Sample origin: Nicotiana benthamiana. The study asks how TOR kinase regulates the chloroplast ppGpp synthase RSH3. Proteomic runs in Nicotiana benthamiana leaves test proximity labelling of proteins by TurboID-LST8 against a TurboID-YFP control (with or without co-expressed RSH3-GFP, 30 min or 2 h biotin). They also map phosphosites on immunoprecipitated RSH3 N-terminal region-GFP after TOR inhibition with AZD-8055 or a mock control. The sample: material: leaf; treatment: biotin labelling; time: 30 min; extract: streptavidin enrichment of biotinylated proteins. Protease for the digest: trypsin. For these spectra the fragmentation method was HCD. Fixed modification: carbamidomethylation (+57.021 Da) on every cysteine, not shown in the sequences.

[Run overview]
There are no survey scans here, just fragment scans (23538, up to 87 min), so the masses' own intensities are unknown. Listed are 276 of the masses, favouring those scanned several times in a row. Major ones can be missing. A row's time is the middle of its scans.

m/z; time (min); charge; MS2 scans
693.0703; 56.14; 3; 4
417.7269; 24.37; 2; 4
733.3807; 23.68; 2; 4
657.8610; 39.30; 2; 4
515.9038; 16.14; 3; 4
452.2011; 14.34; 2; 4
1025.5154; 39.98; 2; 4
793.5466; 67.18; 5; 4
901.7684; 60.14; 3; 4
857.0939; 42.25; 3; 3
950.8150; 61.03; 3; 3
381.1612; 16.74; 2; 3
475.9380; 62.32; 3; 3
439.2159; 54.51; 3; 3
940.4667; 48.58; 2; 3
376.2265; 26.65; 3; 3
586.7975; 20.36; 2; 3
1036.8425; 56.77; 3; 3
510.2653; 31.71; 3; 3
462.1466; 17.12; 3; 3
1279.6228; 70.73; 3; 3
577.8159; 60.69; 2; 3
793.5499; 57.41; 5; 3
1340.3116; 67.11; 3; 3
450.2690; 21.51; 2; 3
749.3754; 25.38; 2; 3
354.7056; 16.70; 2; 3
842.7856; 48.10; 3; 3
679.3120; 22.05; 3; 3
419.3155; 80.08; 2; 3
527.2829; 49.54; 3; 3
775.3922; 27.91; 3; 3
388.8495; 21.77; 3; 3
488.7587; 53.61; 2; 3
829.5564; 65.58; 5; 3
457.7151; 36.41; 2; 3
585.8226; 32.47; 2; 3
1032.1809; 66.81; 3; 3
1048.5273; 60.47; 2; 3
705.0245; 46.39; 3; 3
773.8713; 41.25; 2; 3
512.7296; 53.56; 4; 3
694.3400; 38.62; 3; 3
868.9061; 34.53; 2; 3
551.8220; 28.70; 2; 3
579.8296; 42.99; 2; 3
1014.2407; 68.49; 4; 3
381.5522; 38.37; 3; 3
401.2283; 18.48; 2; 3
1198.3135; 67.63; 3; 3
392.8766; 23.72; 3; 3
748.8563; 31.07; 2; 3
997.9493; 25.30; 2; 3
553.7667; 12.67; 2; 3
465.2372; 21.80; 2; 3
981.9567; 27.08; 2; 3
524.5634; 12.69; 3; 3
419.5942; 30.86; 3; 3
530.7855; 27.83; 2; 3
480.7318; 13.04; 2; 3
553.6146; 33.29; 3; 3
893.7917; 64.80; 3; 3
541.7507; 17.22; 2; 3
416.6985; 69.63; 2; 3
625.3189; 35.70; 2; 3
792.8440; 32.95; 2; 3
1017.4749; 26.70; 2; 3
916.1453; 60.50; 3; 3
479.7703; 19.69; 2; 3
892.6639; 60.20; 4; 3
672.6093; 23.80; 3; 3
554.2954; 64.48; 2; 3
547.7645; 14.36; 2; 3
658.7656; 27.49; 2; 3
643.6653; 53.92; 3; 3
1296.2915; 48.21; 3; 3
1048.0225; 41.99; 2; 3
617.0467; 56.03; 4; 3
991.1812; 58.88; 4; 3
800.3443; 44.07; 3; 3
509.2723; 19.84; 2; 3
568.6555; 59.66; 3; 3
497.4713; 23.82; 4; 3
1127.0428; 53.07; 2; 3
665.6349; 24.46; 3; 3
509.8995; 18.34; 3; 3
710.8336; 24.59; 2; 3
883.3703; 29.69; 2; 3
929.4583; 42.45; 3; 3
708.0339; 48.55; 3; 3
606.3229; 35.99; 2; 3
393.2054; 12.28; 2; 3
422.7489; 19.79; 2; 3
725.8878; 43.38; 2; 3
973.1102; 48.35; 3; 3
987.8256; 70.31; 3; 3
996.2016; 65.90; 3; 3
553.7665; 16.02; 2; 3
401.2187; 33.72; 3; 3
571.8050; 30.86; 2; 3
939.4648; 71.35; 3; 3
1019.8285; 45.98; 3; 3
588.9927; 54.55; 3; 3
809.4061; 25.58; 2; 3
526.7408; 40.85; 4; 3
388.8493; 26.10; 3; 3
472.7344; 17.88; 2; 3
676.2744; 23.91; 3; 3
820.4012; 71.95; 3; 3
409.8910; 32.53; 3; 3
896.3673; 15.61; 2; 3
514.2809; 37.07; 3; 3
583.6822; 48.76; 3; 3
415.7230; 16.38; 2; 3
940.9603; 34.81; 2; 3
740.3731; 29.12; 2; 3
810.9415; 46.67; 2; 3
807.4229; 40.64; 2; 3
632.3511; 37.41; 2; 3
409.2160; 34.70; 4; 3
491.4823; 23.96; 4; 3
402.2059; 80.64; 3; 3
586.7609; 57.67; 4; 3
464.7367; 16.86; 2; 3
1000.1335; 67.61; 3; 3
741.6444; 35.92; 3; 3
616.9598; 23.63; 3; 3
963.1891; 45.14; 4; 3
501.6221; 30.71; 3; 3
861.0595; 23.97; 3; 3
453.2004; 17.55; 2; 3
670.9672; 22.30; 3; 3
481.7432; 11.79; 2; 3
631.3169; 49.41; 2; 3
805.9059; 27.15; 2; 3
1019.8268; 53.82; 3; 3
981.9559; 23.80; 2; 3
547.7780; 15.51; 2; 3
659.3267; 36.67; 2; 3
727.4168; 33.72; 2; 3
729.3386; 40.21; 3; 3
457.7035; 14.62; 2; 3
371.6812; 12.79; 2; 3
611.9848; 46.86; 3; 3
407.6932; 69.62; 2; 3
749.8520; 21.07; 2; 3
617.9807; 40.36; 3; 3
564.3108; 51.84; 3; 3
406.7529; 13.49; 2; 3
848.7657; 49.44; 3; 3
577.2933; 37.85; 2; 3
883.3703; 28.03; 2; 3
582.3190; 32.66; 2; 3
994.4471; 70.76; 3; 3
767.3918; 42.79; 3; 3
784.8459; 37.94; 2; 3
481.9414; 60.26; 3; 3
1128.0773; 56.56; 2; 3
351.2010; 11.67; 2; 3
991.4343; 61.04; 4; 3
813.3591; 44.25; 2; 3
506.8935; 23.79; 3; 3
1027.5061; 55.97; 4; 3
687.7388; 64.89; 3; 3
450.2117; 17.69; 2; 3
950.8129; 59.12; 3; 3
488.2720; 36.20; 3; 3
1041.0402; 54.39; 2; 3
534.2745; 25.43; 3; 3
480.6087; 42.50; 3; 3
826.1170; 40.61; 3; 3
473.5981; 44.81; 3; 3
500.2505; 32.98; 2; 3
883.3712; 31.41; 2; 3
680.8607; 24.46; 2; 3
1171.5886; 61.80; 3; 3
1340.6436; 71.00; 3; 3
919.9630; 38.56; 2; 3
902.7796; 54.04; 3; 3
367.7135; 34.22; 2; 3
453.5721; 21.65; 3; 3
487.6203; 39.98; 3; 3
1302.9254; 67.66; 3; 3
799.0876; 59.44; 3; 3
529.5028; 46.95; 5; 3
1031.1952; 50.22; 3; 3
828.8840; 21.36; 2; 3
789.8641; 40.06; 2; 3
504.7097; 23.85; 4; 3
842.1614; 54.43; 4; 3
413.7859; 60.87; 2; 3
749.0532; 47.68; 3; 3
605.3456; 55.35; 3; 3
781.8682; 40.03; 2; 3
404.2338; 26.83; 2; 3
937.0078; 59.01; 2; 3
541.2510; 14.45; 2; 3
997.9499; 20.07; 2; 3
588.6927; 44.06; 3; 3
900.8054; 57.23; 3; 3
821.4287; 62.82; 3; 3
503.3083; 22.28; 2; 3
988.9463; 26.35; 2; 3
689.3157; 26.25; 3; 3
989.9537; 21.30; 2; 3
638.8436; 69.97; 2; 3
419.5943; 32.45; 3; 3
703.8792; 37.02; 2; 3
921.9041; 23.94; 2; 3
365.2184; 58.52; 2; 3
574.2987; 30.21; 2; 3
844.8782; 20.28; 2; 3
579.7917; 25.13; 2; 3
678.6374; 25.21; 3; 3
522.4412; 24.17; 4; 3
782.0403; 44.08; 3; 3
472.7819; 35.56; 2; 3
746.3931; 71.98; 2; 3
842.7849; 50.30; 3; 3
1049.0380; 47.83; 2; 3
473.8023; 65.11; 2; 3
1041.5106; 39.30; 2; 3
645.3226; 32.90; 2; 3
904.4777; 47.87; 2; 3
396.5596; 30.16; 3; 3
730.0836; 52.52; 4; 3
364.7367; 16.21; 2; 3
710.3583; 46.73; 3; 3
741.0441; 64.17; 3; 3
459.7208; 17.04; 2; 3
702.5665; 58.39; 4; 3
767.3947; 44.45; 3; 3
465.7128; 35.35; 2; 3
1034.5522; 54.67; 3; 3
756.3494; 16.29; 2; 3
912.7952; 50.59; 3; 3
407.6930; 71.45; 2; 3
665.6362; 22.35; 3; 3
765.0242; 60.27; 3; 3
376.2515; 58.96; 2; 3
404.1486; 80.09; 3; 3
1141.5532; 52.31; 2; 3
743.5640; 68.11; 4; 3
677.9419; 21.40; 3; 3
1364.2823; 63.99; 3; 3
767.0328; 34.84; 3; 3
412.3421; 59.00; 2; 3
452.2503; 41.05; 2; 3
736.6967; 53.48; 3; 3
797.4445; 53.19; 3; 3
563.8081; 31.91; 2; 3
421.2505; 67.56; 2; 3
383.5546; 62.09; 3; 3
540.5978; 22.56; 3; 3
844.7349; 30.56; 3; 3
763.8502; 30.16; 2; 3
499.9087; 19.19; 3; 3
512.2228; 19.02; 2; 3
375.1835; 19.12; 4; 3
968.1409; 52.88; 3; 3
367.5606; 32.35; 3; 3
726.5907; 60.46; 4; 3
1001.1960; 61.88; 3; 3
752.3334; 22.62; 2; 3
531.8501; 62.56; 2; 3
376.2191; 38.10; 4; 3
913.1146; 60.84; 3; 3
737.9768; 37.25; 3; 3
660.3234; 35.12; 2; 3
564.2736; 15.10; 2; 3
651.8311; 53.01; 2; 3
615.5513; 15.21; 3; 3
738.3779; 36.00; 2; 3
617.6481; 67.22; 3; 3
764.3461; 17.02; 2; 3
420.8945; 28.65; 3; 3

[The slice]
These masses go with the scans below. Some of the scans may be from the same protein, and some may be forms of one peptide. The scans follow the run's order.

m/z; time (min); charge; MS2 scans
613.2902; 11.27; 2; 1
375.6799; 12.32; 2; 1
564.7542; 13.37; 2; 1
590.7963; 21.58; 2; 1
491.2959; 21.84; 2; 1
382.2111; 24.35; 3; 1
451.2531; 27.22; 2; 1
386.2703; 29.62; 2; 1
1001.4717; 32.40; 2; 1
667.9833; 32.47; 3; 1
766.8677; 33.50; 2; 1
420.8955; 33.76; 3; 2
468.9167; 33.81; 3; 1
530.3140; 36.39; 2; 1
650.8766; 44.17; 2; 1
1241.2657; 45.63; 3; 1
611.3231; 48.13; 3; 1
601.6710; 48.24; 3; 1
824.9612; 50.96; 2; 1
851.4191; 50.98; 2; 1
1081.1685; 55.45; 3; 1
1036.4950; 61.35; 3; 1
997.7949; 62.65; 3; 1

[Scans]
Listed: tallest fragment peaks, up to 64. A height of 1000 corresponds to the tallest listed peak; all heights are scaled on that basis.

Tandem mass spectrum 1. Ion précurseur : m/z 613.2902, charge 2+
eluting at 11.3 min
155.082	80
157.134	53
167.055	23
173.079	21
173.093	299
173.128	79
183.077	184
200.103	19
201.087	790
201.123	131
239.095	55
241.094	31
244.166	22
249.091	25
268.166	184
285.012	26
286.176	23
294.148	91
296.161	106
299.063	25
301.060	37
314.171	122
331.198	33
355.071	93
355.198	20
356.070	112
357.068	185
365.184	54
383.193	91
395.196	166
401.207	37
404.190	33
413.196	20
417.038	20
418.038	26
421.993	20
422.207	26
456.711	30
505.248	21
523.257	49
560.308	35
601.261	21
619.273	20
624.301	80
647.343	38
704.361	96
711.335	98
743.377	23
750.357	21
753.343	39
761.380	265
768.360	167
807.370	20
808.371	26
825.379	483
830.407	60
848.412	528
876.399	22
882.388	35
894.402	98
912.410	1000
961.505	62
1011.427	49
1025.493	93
What each peak is: y2 (294.15); y3 (395.20); y4 (523.26); y5 (624.30); y6 (711.34); y7 (768.36); y8 (825.38); y8++ (413.20); y9 (912.41); y9++ (456.71); y10 (1025.49); b2 (201.09); b3 (314.17); b4 (401.21); y3-CH4SO (331.20); y4-H2O (505.25); y5-CH4SO (560.31); y7-CH4SO (704.36); y7-H2O (750.36); y8-CH4SO (761.38); y8-H2O (807.37); y8-H2O++ (404.19); y9-CH4SO (848.41); y9-H2O (894.40); b2-H2O (183.08); b3-H2O (296.16); b4-H2O (383.19); a2 (173.09); a3 (286.18); int. IS-CO (173.13); int. IS (201.12); int. TM[Oxidation] (249.09)
Call: EAISGGSTQTM[Oxidation]K
Estimated confidence: firm

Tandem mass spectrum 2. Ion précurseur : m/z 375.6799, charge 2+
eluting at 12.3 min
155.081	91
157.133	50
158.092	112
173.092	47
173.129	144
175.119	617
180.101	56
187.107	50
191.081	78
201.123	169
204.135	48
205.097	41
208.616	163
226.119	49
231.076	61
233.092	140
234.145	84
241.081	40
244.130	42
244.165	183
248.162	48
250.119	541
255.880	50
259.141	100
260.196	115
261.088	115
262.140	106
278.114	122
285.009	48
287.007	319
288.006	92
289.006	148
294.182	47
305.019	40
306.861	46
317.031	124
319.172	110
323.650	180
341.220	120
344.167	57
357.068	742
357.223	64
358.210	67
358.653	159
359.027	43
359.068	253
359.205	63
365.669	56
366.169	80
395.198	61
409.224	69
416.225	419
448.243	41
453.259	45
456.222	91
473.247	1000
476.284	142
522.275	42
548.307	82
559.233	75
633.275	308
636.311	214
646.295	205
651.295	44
What each peak is: y1 (175.12); y3 (319.17); y4 (416.23); y4++ (208.62); y5 (473.25); y6 (636.31); b2 (278.11); y1-NH3 (158.09); y5-NH3 (456.22); b2-NH3 (261.09); a2 (250.12)
Call: NYGPGSR
Estimated confidence: good

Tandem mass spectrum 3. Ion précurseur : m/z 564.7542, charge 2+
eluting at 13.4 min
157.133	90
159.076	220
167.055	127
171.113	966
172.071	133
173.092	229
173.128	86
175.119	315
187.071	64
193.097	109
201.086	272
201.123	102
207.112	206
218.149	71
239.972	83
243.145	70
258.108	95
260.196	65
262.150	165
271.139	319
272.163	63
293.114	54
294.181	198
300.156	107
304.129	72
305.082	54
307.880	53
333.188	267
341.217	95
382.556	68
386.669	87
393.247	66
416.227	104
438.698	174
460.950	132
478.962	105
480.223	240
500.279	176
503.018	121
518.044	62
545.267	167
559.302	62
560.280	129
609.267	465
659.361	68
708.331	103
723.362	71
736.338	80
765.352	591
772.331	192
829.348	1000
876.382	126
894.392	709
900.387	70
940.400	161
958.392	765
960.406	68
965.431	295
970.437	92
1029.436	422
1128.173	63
What each peak is: y1 (175.12); y2 (262.15); y3 (333.19); y4 (480.22); y5 (609.27); y6 (772.33); y6++ (386.67); y7 (829.35); y8 (958.39); y9 (1029.44); b2 (171.11); b3 (300.16); y4-CH4SO (416.23); y5-CH4SO (545.27); y6-CH4SO (708.33); y7-CH4SO (765.35); y8-CH4SO (894.39); y9-CH4SO (965.43); a3 (272.16); int. AS (159.08); int. AE-CO (173.09); int. EG (187.07); int. AE (201.09); int. AEG (258.11); int. YE (293.11)
Call: VAEGYEM[Oxidation]ASR
Estimated confidence: firm

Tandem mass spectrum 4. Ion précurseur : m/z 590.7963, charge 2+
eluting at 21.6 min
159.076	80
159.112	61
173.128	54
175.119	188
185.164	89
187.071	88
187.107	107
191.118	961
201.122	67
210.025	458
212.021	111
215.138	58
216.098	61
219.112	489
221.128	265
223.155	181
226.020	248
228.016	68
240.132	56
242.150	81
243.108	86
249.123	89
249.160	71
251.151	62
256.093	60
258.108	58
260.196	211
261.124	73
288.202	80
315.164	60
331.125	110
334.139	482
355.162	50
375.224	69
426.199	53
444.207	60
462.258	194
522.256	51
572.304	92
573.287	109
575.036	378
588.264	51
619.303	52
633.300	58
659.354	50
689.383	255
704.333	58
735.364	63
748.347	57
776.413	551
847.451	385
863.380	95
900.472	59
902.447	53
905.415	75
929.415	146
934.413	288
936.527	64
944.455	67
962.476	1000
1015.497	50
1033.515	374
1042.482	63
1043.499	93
What each peak is: y2 (260.20); y3 (375.22); y4 (462.26); y6 (689.38); y7 (776.41); y8 (847.45); y9 (962.48); y10 (1033.52); b2 (219.11); b3 (334.14); y5-H2O (572.30); y5-NH3 (573.29); y10-H2O (1015.50); a2 (191.12); int. AS (159.08); int. SV-CO (159.11); int. AD (187.07); int. SV (187.11); int. QS (216.10); int. ADA (258.11); int. SVQ (315.16); int. QSD (331.13); int. QSDI (444.21)
Call: FADASVQSDIK
Estimated confidence: firm

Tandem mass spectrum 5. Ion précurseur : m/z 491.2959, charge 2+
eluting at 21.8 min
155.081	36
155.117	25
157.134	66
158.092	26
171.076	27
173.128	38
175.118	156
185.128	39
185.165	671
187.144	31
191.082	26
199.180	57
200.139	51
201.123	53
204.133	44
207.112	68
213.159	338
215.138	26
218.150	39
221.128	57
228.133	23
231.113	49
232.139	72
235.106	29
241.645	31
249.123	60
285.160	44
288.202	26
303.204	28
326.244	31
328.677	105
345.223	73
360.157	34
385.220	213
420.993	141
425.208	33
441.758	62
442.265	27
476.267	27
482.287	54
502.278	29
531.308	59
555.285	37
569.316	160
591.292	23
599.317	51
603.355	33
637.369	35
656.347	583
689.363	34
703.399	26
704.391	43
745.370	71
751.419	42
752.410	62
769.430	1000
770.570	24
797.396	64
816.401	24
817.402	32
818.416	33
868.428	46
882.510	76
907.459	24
What each peak is: y1 (175.12); y2 (232.14); y3 (345.22); y4 (482.29); y4++ (241.65); y5 (569.32); y5++ (285.16); y6 (656.35); y6++ (328.68); y7 (769.43); y7++ (385.22); y8 (882.51); y8++ (441.76); b2 (213.16); b3 (326.24); b6 (637.37); y1-NH3 (158.09); y7-H2O (751.42); y7-NH3 (752.41); a2 (185.17); int. LS-CO (173.13); int. LS (201.12)
Call: VILSSHLGR
Estimated confidence: firm

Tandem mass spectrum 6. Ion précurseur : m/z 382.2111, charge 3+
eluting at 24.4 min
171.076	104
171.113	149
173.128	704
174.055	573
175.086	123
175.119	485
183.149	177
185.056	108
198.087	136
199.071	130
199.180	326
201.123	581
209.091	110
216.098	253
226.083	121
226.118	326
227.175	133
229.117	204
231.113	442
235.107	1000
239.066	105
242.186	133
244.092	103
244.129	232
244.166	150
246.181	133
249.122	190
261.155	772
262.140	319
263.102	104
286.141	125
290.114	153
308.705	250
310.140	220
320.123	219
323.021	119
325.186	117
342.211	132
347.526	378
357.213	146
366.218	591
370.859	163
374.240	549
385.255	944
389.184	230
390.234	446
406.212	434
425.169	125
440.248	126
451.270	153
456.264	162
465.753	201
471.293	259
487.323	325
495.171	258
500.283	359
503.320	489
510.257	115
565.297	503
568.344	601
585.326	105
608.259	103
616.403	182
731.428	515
What each peak is: y2 (262.14); y3 (390.23); y4 (503.32); y5 (616.40); y5++ (308.71); y6 (731.43); y6++ (366.22); y8++ (451.27); b2 (244.09); y2-H2O (244.13); y6-H2O++ (357.21); b2-H2O (226.08); a2 (216.10); int. GID (286.14)
Call: NEGIDLLKDK
Estimated confidence: firm

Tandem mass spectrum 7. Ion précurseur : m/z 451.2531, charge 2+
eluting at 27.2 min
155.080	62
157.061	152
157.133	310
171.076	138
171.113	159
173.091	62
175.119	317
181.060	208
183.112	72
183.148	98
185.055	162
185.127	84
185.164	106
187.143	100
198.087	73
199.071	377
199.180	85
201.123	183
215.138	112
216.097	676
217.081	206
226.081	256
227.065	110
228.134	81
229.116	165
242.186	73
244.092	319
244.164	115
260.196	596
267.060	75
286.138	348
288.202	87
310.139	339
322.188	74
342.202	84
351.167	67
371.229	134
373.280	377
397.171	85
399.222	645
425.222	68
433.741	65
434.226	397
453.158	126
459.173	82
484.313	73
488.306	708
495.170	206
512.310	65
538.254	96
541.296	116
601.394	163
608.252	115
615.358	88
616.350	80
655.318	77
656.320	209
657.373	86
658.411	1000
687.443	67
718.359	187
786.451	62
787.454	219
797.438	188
Against scan 6, the neutral mass is about 243.12 Da lighter. The peaks in common include that scan's b2. Shifted by that mass: scan 6's y4 to 260.20 (y2 here), y5 to 373.28 (y3 here), y6 to 488.31 (y4 here).
What each peak is: y2 (260.20); y3 (373.28); y4 (488.31); y5 (601.39); y6 (658.41); y7 (787.45); b2 (244.09); y2-H2O (242.19); b2-H2O (226.08); b2-NH3 (227.07); b4-NH3 (397.17); a2 (216.10); int. GID (286.14); int. IDL (342.20); int. GIDL (399.22)
Call: NEGIDLLK
Estimated confidence: firm

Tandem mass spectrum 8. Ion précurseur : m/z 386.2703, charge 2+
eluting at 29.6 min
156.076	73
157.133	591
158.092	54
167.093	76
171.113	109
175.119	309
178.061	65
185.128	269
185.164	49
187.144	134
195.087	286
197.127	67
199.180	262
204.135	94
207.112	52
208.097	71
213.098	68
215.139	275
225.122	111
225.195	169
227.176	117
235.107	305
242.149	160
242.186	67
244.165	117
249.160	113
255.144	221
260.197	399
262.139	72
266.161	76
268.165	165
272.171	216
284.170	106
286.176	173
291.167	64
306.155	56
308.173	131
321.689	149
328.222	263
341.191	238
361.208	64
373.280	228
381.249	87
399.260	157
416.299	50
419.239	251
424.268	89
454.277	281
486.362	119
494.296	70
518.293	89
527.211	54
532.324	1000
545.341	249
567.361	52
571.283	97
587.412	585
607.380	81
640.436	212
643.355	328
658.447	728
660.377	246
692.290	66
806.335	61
What each peak is: y2 (260.20); y3 (373.28); y4 (486.36); y5 (587.41); y6 (658.45); b2 (185.13); b3 (286.18); b4 (399.26); y2-H2O (242.19); y6-H2O (640.44); b3-H2O (268.17); b4-H2O (381.25); a2 (157.13); int. TLL (328.22)
Call: LATLLLK
Estimated confidence: firm

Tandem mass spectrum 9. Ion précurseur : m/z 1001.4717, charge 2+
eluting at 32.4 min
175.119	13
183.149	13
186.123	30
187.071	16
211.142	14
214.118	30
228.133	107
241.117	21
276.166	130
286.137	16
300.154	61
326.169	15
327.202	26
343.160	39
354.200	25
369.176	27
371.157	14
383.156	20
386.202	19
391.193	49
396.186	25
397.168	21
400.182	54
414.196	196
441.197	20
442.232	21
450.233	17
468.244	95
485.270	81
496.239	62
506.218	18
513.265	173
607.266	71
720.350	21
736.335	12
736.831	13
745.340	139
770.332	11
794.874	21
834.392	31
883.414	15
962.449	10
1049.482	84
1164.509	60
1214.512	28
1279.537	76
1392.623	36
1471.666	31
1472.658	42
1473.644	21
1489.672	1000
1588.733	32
What each peak is: y1 (175.12); y2 (276.17); y3 (391.19); y4 (506.22); y5 (607.27); y6 (720.35); y7 (834.39); y8 (962.45); y9 (1049.48); y10 (1164.51); y11 (1279.54); y12 (1392.62); y13 (1489.67); y13++ (745.34); y14 (1588.73); y14++ (794.87); b2 (187.07); b3 (300.15); b4 (414.20); b5 (513.27); y13-H2O (1471.67); y13-NH3 (1472.66); y13-H2O++ (736.34); y13-NH3++ (736.83); b4-H2O (396.19); b4-NH3 (397.17); b5-NH3 (496.24); a4 (386.20); a5 (485.27); int. PL-CO (183.15); int. NV-CO (186.12); int. PL (211.14); int. NV (214.12); int. LN (228.13); int. PLD (326.17); int. LNV (327.20); int. DLN (343.16); int. PLDD (441.20)
Call: ADLNVPLDDSQNITDDTR
Estimated confidence: firm

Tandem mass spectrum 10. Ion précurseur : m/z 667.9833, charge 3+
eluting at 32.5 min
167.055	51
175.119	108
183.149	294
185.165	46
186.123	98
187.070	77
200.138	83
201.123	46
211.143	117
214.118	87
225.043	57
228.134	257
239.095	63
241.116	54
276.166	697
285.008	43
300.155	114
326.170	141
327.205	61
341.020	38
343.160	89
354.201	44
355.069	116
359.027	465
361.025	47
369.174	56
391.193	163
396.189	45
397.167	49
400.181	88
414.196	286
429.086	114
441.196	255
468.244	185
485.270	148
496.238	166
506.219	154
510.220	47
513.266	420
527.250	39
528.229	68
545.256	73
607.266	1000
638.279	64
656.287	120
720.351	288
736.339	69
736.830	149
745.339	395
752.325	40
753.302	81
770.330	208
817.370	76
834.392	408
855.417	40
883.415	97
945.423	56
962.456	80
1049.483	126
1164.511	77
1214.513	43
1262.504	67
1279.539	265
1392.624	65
Same neutral mass as scan 9, in a different charge state and at about the same time. The peaks in common include that scan's y6, y7, y8, y9, y10, y11, y12 and y13++.
What each peak is: y1 (175.12); y2 (276.17); y3 (391.19); y4 (506.22); y5 (607.27); y6 (720.35); y7 (834.39); y8 (962.46); y9 (1049.48); y10 (1164.51); y11 (1279.54); y12 (1392.62); y13++ (745.34); b2 (187.07); b3 (300.16); b4 (414.20); b5 (513.27); y7-NH3 (817.37); y8-NH3 (945.42); y11-NH3 (1262.50); y13-H2O++ (736.34); y13-NH3++ (736.83); b4-H2O (396.19); b4-NH3 (397.17); b5-NH3 (496.24); a5 (485.27); int. PL-CO (183.15); int. NV-CO (186.12); int. LN-CO (200.14); int. PL (211.14); int. NV (214.12); int. LN (228.13); int. PLD (326.17); int. DLN (343.16); int. PLDD (441.20); int. PLDDS (528.23); int. PLDDSQ (656.29)
Call: ADLNVPLDDSQNITDDTR
Estimated confidence: firm

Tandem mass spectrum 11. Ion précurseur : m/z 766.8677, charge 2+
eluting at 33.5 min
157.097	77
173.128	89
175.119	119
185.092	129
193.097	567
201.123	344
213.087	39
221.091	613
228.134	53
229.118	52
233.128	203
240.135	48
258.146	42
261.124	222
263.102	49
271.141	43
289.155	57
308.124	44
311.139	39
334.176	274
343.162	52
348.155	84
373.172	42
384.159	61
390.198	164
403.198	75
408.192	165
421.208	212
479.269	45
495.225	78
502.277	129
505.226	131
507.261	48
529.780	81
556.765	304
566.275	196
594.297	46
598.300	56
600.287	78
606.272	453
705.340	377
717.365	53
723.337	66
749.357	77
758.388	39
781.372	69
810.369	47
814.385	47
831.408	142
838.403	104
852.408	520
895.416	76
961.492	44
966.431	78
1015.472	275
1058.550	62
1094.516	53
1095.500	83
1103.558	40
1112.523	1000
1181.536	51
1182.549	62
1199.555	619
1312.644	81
What each peak is: y3 (390.20); y4 (505.23); y5 (606.27); y6 (705.34); y7 (852.41); y8 (1015.47); y9 (1112.52); y9++ (556.77); y10 (1199.56); y10++ (600.29); y11 (1312.64); b2 (221.09); b3 (334.18); b4 (421.21); y2-H2O (258.15); y3-NH3 (373.17); y9-H2O (1094.52); y9-NH3 (1095.50); y10-H2O (1181.54); b4-H2O (403.20); a2 (193.10); int. SP-CO (157.10); int. IS-CO (173.13); int. SP (185.09); int. IS (201.12); int. PY-CO (233.13); int. PY (261.12); int. YF (311.14); int. SPY (348.16); int. PYF (408.19); int. SPYF (495.23); int. PYFV (507.26); int. PYFVTD (723.34); y10-H2O isotope (1182.55)
Call: GYISPYFVTDNEK
Estimated confidence: firm

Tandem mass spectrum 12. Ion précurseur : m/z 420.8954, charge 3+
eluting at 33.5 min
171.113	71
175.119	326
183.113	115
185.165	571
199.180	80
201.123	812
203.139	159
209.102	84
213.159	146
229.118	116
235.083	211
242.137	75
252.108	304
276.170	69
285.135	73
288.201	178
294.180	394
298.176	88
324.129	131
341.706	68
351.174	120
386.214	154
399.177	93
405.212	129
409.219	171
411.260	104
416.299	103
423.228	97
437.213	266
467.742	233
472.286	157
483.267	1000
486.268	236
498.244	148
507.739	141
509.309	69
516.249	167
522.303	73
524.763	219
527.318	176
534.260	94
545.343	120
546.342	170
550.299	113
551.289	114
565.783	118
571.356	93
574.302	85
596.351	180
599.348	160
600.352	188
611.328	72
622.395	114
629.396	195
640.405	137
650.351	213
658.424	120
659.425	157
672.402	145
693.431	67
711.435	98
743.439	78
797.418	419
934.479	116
What each peak is: nothing assigned
Call: no confident match

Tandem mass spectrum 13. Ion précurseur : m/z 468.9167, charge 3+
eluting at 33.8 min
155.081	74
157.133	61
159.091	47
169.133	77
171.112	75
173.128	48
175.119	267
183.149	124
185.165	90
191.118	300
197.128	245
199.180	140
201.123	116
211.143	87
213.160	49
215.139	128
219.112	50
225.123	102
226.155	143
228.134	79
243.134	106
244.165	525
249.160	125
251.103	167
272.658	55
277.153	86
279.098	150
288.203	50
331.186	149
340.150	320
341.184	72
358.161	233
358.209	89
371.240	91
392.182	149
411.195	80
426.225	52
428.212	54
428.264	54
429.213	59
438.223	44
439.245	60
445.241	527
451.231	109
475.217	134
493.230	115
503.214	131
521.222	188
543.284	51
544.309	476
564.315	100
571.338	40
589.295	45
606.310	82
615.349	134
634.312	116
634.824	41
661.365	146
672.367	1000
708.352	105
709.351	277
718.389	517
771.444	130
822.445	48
What each peak is: y2 (244.17); y3 (358.21); y4 (445.24); y5 (544.31); y5++ (272.66); y6 (615.35); y7 (672.37); y8 (771.44); b2 (243.13); b3 (358.16); b4 (521.22); b5 (634.31); y2-H2O (226.16); y3-NH3 (341.18); y4-NH3 (428.21); b2-H2O (225.12); b3-H2O (340.15); b4-H2O (503.21); a2 (215.14); a4 (493.23); a5 (606.31); int. AV (171.11); int. LV-CO (185.17); int. LV (213.16); int. VGA (228.13); int. YL-CO (249.16); int. DY-CO (251.10); int. YL (277.15); int. DY (279.10); int. LDY (392.18)
Call: ELDYLVGAVSNPK
Estimated confidence: firm

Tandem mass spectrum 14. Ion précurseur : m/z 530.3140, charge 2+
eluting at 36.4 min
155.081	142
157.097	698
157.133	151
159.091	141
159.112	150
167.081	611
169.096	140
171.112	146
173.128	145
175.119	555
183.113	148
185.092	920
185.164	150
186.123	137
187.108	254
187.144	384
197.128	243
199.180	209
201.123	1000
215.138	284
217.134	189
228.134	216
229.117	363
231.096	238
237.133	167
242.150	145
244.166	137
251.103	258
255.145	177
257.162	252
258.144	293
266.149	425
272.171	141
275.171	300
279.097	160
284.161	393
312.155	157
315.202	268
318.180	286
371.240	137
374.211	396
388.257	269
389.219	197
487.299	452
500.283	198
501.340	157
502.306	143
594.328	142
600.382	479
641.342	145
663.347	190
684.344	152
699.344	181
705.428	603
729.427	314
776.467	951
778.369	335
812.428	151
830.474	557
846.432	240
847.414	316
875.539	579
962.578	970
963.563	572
What each peak is: y2 (275.17); y3 (388.26); y4 (501.34); y6 (705.43); y7 (776.47); y8 (875.54); y9 (962.58); b2 (185.09); b3 (284.16); y2-H2O (257.16); y2-NH3 (258.14); b2-H2O (167.08); b3-H2O (266.15); a2 (157.10); int. VAG (228.13); int. GFL (318.18); int. AGFL (389.22); int. FLLQ (502.31)
Call: PSVAGFLLQK
Estimated confidence: firm

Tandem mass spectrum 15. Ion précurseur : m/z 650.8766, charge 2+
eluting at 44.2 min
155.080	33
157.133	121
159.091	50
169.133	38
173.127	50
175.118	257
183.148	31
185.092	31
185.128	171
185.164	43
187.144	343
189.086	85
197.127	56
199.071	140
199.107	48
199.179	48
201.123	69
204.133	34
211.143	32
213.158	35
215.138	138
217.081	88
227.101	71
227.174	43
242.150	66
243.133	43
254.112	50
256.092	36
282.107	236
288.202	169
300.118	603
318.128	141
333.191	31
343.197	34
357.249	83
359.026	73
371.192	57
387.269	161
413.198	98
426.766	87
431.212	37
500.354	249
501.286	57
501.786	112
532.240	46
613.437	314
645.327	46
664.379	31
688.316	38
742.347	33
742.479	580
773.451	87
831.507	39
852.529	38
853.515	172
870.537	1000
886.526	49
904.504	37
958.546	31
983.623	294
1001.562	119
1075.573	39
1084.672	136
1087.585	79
What each peak is: y1 (175.12); y2 (288.20); y3 (387.27); y4 (500.35); y5 (613.44); y6 (742.48); y7 (870.54); y8 (983.62); y9 (1084.67); b2 (217.08); b3 (318.13); b4 (431.21); b6 (688.32); y7-H2O (852.53); y7-NH3 (853.52); y7-H2O++ (426.77); b2-H2O (199.07); b3-H2O (300.12); b4-H2O (413.20); a2 (189.09); int. LV-CO (185.16); int. TL-CO (187.14); int. TL-H2O (197.13); int. IL-CO (199.18); int. LV (213.16); int. TL (215.14); int. IL (227.17); int. LQ (242.15); int. EI (243.13); int. TLQ (343.20); int. LQE (371.19)
Call: DTTLQEILVIR
Estimated confidence: firm

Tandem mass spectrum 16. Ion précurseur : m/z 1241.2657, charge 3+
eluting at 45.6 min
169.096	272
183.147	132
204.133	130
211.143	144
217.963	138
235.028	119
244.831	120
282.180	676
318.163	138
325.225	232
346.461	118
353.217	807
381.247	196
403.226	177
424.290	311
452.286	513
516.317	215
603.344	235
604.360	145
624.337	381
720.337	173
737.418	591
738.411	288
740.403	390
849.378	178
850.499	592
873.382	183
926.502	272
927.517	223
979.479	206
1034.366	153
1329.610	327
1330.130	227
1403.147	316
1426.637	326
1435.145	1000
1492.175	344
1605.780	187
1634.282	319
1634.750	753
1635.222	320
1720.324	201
What each peak is: y2 (204.13); y4 (403.23); y5 (516.32); y6 (603.34); y7 (740.40); y9 (926.50); y24++ (1329.61); y27++ (1492.18); y30++ (1634.75); b2 (169.10); b3 (282.18); b4 (353.22); b5 (452.29); b7 (624.34); b8 (737.42); b9 (850.50); y26-H2O++ (1426.64); a4 (325.23); a5 (424.29); int. PI-CO (183.15); int. PI (211.14); int. PIAV (381.25)
Call: APIAVGDIIPDGTVSYFDEQDQM[Oxidation]Q[Deamidated]SVSVHSLAQGK isolated at M+2
Estimated confidence: speculative
Could also be: APIAVGDIIPDGTVSYFDEQ[Deamidated]DQM[Oxidation]QSVSVHSLAQGK isolated at M+2 [speculative]; APIAVGDIIPDGTVSYFDEQDQ[Deamidated]M[Oxidation]QSVSVHSLAQGK isolated at M+2 [speculative]

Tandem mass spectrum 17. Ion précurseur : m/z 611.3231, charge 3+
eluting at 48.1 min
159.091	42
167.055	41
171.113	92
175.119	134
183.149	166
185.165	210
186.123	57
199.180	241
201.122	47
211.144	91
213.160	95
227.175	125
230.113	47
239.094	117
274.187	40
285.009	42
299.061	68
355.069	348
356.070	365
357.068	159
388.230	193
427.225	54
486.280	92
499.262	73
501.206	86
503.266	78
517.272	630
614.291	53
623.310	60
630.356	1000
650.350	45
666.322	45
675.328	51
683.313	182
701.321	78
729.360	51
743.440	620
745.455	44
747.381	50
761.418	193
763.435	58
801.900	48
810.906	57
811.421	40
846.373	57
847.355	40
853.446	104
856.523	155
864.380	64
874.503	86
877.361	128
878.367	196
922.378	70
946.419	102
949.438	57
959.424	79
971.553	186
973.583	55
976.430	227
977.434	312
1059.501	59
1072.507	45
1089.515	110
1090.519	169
What each peak is: y1 (175.12); y2 (274.19); y3 (388.23); y4 (517.27); y5 (630.36); y6 (743.44); y7 (856.52); b2 (213.16); b9 (877.36); b10 (976.43); b11 (1089.52); y4-H2O (499.26); a2 (185.17); int. VA (171.11); int. LP-CO (183.15); int. LL-CO (199.18); int. SL (201.12); int. LP (211.14); int. LL (227.18)
Call: LVASLPEGGVLLLENVR, carrying an iron(III) ion in place of three protons (+52.911 Da) at an undetermined site
Estimated confidence: good

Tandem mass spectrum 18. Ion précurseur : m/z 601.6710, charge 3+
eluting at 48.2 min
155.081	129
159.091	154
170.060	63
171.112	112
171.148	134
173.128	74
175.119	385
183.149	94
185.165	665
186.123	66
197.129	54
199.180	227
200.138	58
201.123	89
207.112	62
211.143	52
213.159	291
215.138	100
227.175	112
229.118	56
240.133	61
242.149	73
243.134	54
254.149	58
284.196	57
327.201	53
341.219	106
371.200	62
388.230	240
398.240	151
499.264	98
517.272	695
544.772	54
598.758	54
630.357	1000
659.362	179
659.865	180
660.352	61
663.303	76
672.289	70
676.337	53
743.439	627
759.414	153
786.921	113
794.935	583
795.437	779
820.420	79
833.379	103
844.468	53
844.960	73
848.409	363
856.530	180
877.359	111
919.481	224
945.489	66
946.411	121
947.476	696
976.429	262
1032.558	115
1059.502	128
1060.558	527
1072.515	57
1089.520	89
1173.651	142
Against scan 17, this peptide measures about 28.96 Da lighter. Recurring here: scan 17's b2, y1, y3, y4, y5, y6 and y7. Shifted by that mass: that scan's b9 to 848.41, b10 to 947.48, b11 to 1060.56.
What each peak is: y1 (175.12); y3 (388.23); y4 (517.27); y5 (630.36); y6 (743.44); y7 (856.53); y12++ (660.35); b2 (213.16); b3 (284.20); b9 (848.41); b10 (947.48); b11 (1060.56); b12 (1173.65); y3-NH3 (371.20); y4-H2O (499.26); y15-H2O++ (786.92); a2 (185.17); a10 (919.48); int. VA (171.11); int. SL-CO (173.13); int. LP-CO (183.15); int. LL-CO (199.18); int. SL (201.12); int. LP (211.14); int. LE-CO (215.14); int. LL (227.18); int. LE (243.13); int. GGVL (327.20)
Call: LVASLPEGGVLLLENVR + an aluminium ion in place of three protons (+23.958 Da) (site open)
Estimated confidence: good

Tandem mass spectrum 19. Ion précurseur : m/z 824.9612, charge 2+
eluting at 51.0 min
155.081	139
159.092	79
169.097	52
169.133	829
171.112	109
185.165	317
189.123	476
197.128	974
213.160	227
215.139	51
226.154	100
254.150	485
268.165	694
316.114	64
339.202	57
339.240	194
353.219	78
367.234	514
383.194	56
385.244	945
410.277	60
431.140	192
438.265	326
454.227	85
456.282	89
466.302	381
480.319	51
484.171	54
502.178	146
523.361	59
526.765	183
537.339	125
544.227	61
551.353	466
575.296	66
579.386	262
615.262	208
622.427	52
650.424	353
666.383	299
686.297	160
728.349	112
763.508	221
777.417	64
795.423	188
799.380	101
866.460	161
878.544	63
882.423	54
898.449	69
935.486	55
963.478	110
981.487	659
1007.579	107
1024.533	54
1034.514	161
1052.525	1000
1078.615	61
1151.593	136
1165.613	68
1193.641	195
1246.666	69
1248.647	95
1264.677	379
What each peak is: y2 (189.12); y4 (385.24); y5 (456.28); b2 (213.16); b4 (367.23); b5 (466.30); b6 (579.39); b7 (650.42); b8 (763.51); b10 (1007.58); b11 (1078.62); b12 (1193.64); b13 (1264.68); y2-H2O (171.11); y10-H2O (981.49); y11-H2O (1052.53); y12-H2O (1165.61); b13-H2O (1246.67); a2 (185.17); a4 (339.24); a7 (622.43); int. PG (155.08); int. AP (169.10); int. PV-CO (169.13); int. PV (197.13); int. PGV (254.15); int. LPG (268.17); int. DEA (316.11); int. APVA (339.20); int. DAPV (383.19); int. DEAD (431.14); int. PGVIAL (551.35)
Call: VLPGVIALDEADAPVAV
Estimated confidence: firm

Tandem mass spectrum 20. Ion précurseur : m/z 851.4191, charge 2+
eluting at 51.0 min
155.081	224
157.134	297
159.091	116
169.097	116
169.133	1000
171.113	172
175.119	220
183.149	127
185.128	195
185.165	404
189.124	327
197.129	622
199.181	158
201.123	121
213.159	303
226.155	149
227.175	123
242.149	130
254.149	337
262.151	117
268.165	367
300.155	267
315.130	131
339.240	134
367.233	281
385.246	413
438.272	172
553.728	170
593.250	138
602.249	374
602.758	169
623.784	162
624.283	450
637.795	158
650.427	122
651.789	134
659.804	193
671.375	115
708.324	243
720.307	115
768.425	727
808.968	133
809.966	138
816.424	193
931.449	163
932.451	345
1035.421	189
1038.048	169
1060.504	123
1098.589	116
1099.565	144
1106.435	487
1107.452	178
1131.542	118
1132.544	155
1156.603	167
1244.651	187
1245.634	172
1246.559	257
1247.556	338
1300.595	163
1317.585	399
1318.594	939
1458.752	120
Compared with scan 19, the neutral mass is about 52.92 Da heavier. The peaks in common include scan 19's b2, b4, b7, y2 and y4. Shifted by that mass: scan 19's b10 to 1060.50, b11 to 1131.54, b12 to 1246.56, b13 to 1317.59.
What each peak is: y2 (189.12); y4 (385.25); b2 (213.16); b4 (367.23); b7 (650.43); b9 (931.45); b10 (1060.50); b11 (1131.54); b12 (1246.56); b13 (1317.59); y2-H2O (171.11); a2 (185.17); a4 (339.24); b11 isotope (1132.54); b12 isotope (1247.56)
Call: VLPGVIALDEADAPVAV and an iron(III) ion in place of three protons (+52.911 Da), position not fixed by the fragments
Estimated confidence: good

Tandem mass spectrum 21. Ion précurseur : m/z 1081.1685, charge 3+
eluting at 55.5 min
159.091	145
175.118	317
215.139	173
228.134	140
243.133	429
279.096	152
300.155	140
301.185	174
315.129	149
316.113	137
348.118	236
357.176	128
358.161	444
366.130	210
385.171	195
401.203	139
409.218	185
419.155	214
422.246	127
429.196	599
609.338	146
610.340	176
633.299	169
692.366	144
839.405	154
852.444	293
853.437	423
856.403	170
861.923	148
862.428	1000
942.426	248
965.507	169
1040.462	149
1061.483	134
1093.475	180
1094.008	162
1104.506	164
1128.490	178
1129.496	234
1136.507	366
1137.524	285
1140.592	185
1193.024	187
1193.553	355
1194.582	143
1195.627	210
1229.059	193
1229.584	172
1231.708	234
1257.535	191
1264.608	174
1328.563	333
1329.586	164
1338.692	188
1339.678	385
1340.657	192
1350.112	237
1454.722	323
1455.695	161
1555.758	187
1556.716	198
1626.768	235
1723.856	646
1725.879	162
What each peak is: y3 (422.25); y7 (942.43); y9 (1128.49); y10 (1257.54); y11 (1328.56); y19++ (1136.51); y23++ (1350.11); b2 (243.13); b3 (358.16); b4 (429.20); b8 (856.40); y19-CH4SO++ (1104.51); a2 (215.14); a4 (401.20); int. DAI (300.16); int. DQA (315.13); int. EDA (316.11); int. IDQ (357.18); Imm-W (159.09); y9 isotope (1129.50)
Call: IEDAIDQAISWLDSNQLAEADEFEDKM[Oxidation]K isolated at M+1
Estimated confidence: good

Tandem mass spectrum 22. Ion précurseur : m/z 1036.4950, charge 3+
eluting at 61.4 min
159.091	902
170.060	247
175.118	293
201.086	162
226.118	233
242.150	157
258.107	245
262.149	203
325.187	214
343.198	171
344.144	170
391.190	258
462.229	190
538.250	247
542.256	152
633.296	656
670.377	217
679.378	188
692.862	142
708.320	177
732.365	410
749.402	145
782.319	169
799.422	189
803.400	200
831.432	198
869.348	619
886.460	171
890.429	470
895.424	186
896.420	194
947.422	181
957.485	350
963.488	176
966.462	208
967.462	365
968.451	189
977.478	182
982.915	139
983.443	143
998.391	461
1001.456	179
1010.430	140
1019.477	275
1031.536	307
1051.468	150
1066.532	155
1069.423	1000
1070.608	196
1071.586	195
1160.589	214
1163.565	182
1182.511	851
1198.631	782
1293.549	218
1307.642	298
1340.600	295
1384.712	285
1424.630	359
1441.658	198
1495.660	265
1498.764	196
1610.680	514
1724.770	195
What each peak is: y3 (391.19); y4 (538.25); y6 (782.32); y7 (869.35); y8 (998.39); y9 (1069.42); y10 (1182.51); y12 (1424.63); y13 (1495.66); y14 (1610.68); b6 (670.38); b7 (799.42); b8 (886.46); b9 (957.49); b11 (1198.63); b12 (1384.71); b12++ (692.86); b13++ (749.40); b17++ (963.49); b21++ (1163.57); y11-NH3 (1293.55); int. AE (201.09); int. IQ (242.15); Imm-W (159.09)
Call: KIEDAIESAIQWLDANQLAESDEFEDK
Estimated confidence: firm

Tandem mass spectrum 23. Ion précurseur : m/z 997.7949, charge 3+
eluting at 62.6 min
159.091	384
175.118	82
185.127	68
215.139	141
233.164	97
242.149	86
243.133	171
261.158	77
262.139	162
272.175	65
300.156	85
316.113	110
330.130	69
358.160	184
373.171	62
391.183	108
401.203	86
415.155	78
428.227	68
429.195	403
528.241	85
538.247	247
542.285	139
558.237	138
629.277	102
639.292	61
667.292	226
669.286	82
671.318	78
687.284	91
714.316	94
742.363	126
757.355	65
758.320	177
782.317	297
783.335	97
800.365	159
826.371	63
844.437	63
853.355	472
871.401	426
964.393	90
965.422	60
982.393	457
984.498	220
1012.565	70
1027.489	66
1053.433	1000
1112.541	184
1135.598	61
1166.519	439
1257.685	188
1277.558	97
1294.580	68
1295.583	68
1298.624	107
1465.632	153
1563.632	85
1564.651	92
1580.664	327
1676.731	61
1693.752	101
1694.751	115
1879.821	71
What each peak is: y2 (262.14); y3 (391.18); y4 (538.25); y5 (667.29); y6 (782.32); y7 (853.36); y8 (982.39); y9 (1053.43); y10 (1166.52); y11 (1294.58); y13 (1465.63); y14 (1580.66); y15 (1693.75); y16 (1879.82); b2 (243.13); b3 (358.16); b4 (429.20); b5 (542.29); b6 (671.32); b7 (800.37); b8 (871.40); b10 (1112.54); b11 (1298.62); y3-H2O (373.17); y8-H2O (964.39); y11-NH3 (1277.56); y14-NH3 (1563.63); y15-NH3 (1676.73); a2 (215.14); a4 (401.20); int. AI (185.13); int. IQ (242.15); int. DAI (300.16); int. EDA (316.11); int. EEA (330.13); int. DGNQ (415.16); int. IQW (428.23); Imm-W (159.09); y11 isotope (1295.58); y15 isotope (1694.75)
Call: IEDAIEEAIQWLDGNQLAEADEFEDK
Estimated confidence: firm

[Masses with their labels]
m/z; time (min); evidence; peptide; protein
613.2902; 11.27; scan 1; EAISGGSTQTM[Oxidation]K; Stromal 70 kDa heat shock-related protein, chloroplastic (A0A1U7W8V2)
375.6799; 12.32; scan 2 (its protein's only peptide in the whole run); NYGPGSR; 40S ribosomal protein S29 (A0A1U7V0A7) (rests on one peptide)
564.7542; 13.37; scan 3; VAEGYEM[Oxidation]ASR; T-complex protein 1 subunit epsilon (A0A1S3XBR3)
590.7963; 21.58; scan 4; FADASVQSDIK; HSP70
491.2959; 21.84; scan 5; VILSSHLGR; Phosphoglycerate kinase, chloroplastic (Q42961)
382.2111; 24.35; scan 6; NEGIDLLKDK; Stromal 70 kDa heat shock-related protein, chloroplastic (A0A1U7W8V2)
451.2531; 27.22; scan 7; NEGIDLLK; Stromal 70 kDa heat shock-related protein, chloroplastic (A0A1U7W8V2)
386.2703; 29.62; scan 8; LATLLLK; Phosphoglucan, water dikinase, chloroplastic (A0A1U7WGS7)
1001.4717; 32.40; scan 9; ADLNVPLDDSQNITDDTR; a variant or close relative of Phosphoglycerate kinase, chloroplastic (Q42961)
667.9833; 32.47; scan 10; ADLNVPLDDSQNITDDTR; a variant or close relative of Phosphoglycerate kinase, chloroplastic (Q42961)
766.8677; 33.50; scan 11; GYISPYFVTDNEK; RuBisCO large subunit-binding protein subunit beta, chloroplastic-like (A0A1U7XUK7)
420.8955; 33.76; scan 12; unassigned; -
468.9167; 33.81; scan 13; ELDYLVGAVSNPK; Phosphoglycerate kinase, chloroplastic (Q42961)
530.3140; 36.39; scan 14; PSVAGFLLQK; Phosphoglycerate kinase, chloroplastic (Q42961)
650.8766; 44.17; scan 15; DTTLQEILVIR; Phosphoglucan, water dikinase, chloroplastic (A0A1U7WGS7)
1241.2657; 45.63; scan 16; APIAVGDIIPDGTVSYFDEQDQM[Oxidation]Q[Deamidated]SVSVHSLAQGK isolated at M+2 (uncertain); Glutaredoxin-dependent peroxiredoxin (R9W2E1)
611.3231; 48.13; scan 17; LVASLPEGGVLLLENVR with an iron(III) ion in place of three protons (+52.911 Da) (unlocalised); Phosphoglycerate kinase, chloroplastic (Q42961)
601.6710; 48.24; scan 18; LVASLPEGGVLLLENVR + an aluminium ion in place of three protons (+23.958 Da) (site open); Phosphoglycerate kinase, chloroplastic (Q42961)
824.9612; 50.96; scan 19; VLPGVIALDEADAPVAV; Phosphoglycerate kinase, chloroplastic (Q42961)
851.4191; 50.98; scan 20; VLPGVIALDEADAPVAV with an iron(III) ion in place of three protons (+52.911 Da); the site is not settled; Phosphoglycerate kinase, chloroplastic (Q42961)
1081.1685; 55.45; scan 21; IEDAIDQAISWLDSNQLAEADEFEDKM[Oxidation]K isolated at M+1; a variant or close relative of HSP70
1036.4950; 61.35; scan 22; KIEDAIESAIQWLDANQLAESDEFEDK; HSP70
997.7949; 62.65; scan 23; IEDAIEEAIQWLDGNQLAEADEFEDK; a variant or close relative of HSP70

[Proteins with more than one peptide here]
- Scans 1, 6 and 7: 3 peptides of Stromal 70 kDa heat shock-related protein, chloroplastic (LOC104225008, A0A1U7W8V2, Nicotiana sylvestris). These scans cover residues 307-316 and 634-645 of its 706 residues.
- Scans 4, 21, 22 and 23: 4 peptides of HSP70 (HSP70, A0A1W5XFS7, Nicotiana benthamiana) or of its close relatives.
- Scans 5, 9, 10, 13, 14, 17, 18, 19 and 20: 6 peptides of Phosphoglycerate kinase, chloroplastic (Q42961, Nicotiana tabacum) or of its close relatives.
- Scans 8 and 15: 2 peptides of Phosphoglucan, water dikinase, chloroplastic (LOC104227331, A0A1U7WGS7, Nicotiana sylvestris). These scans cover residues 343-353 and 692-698 of its 1200 residues.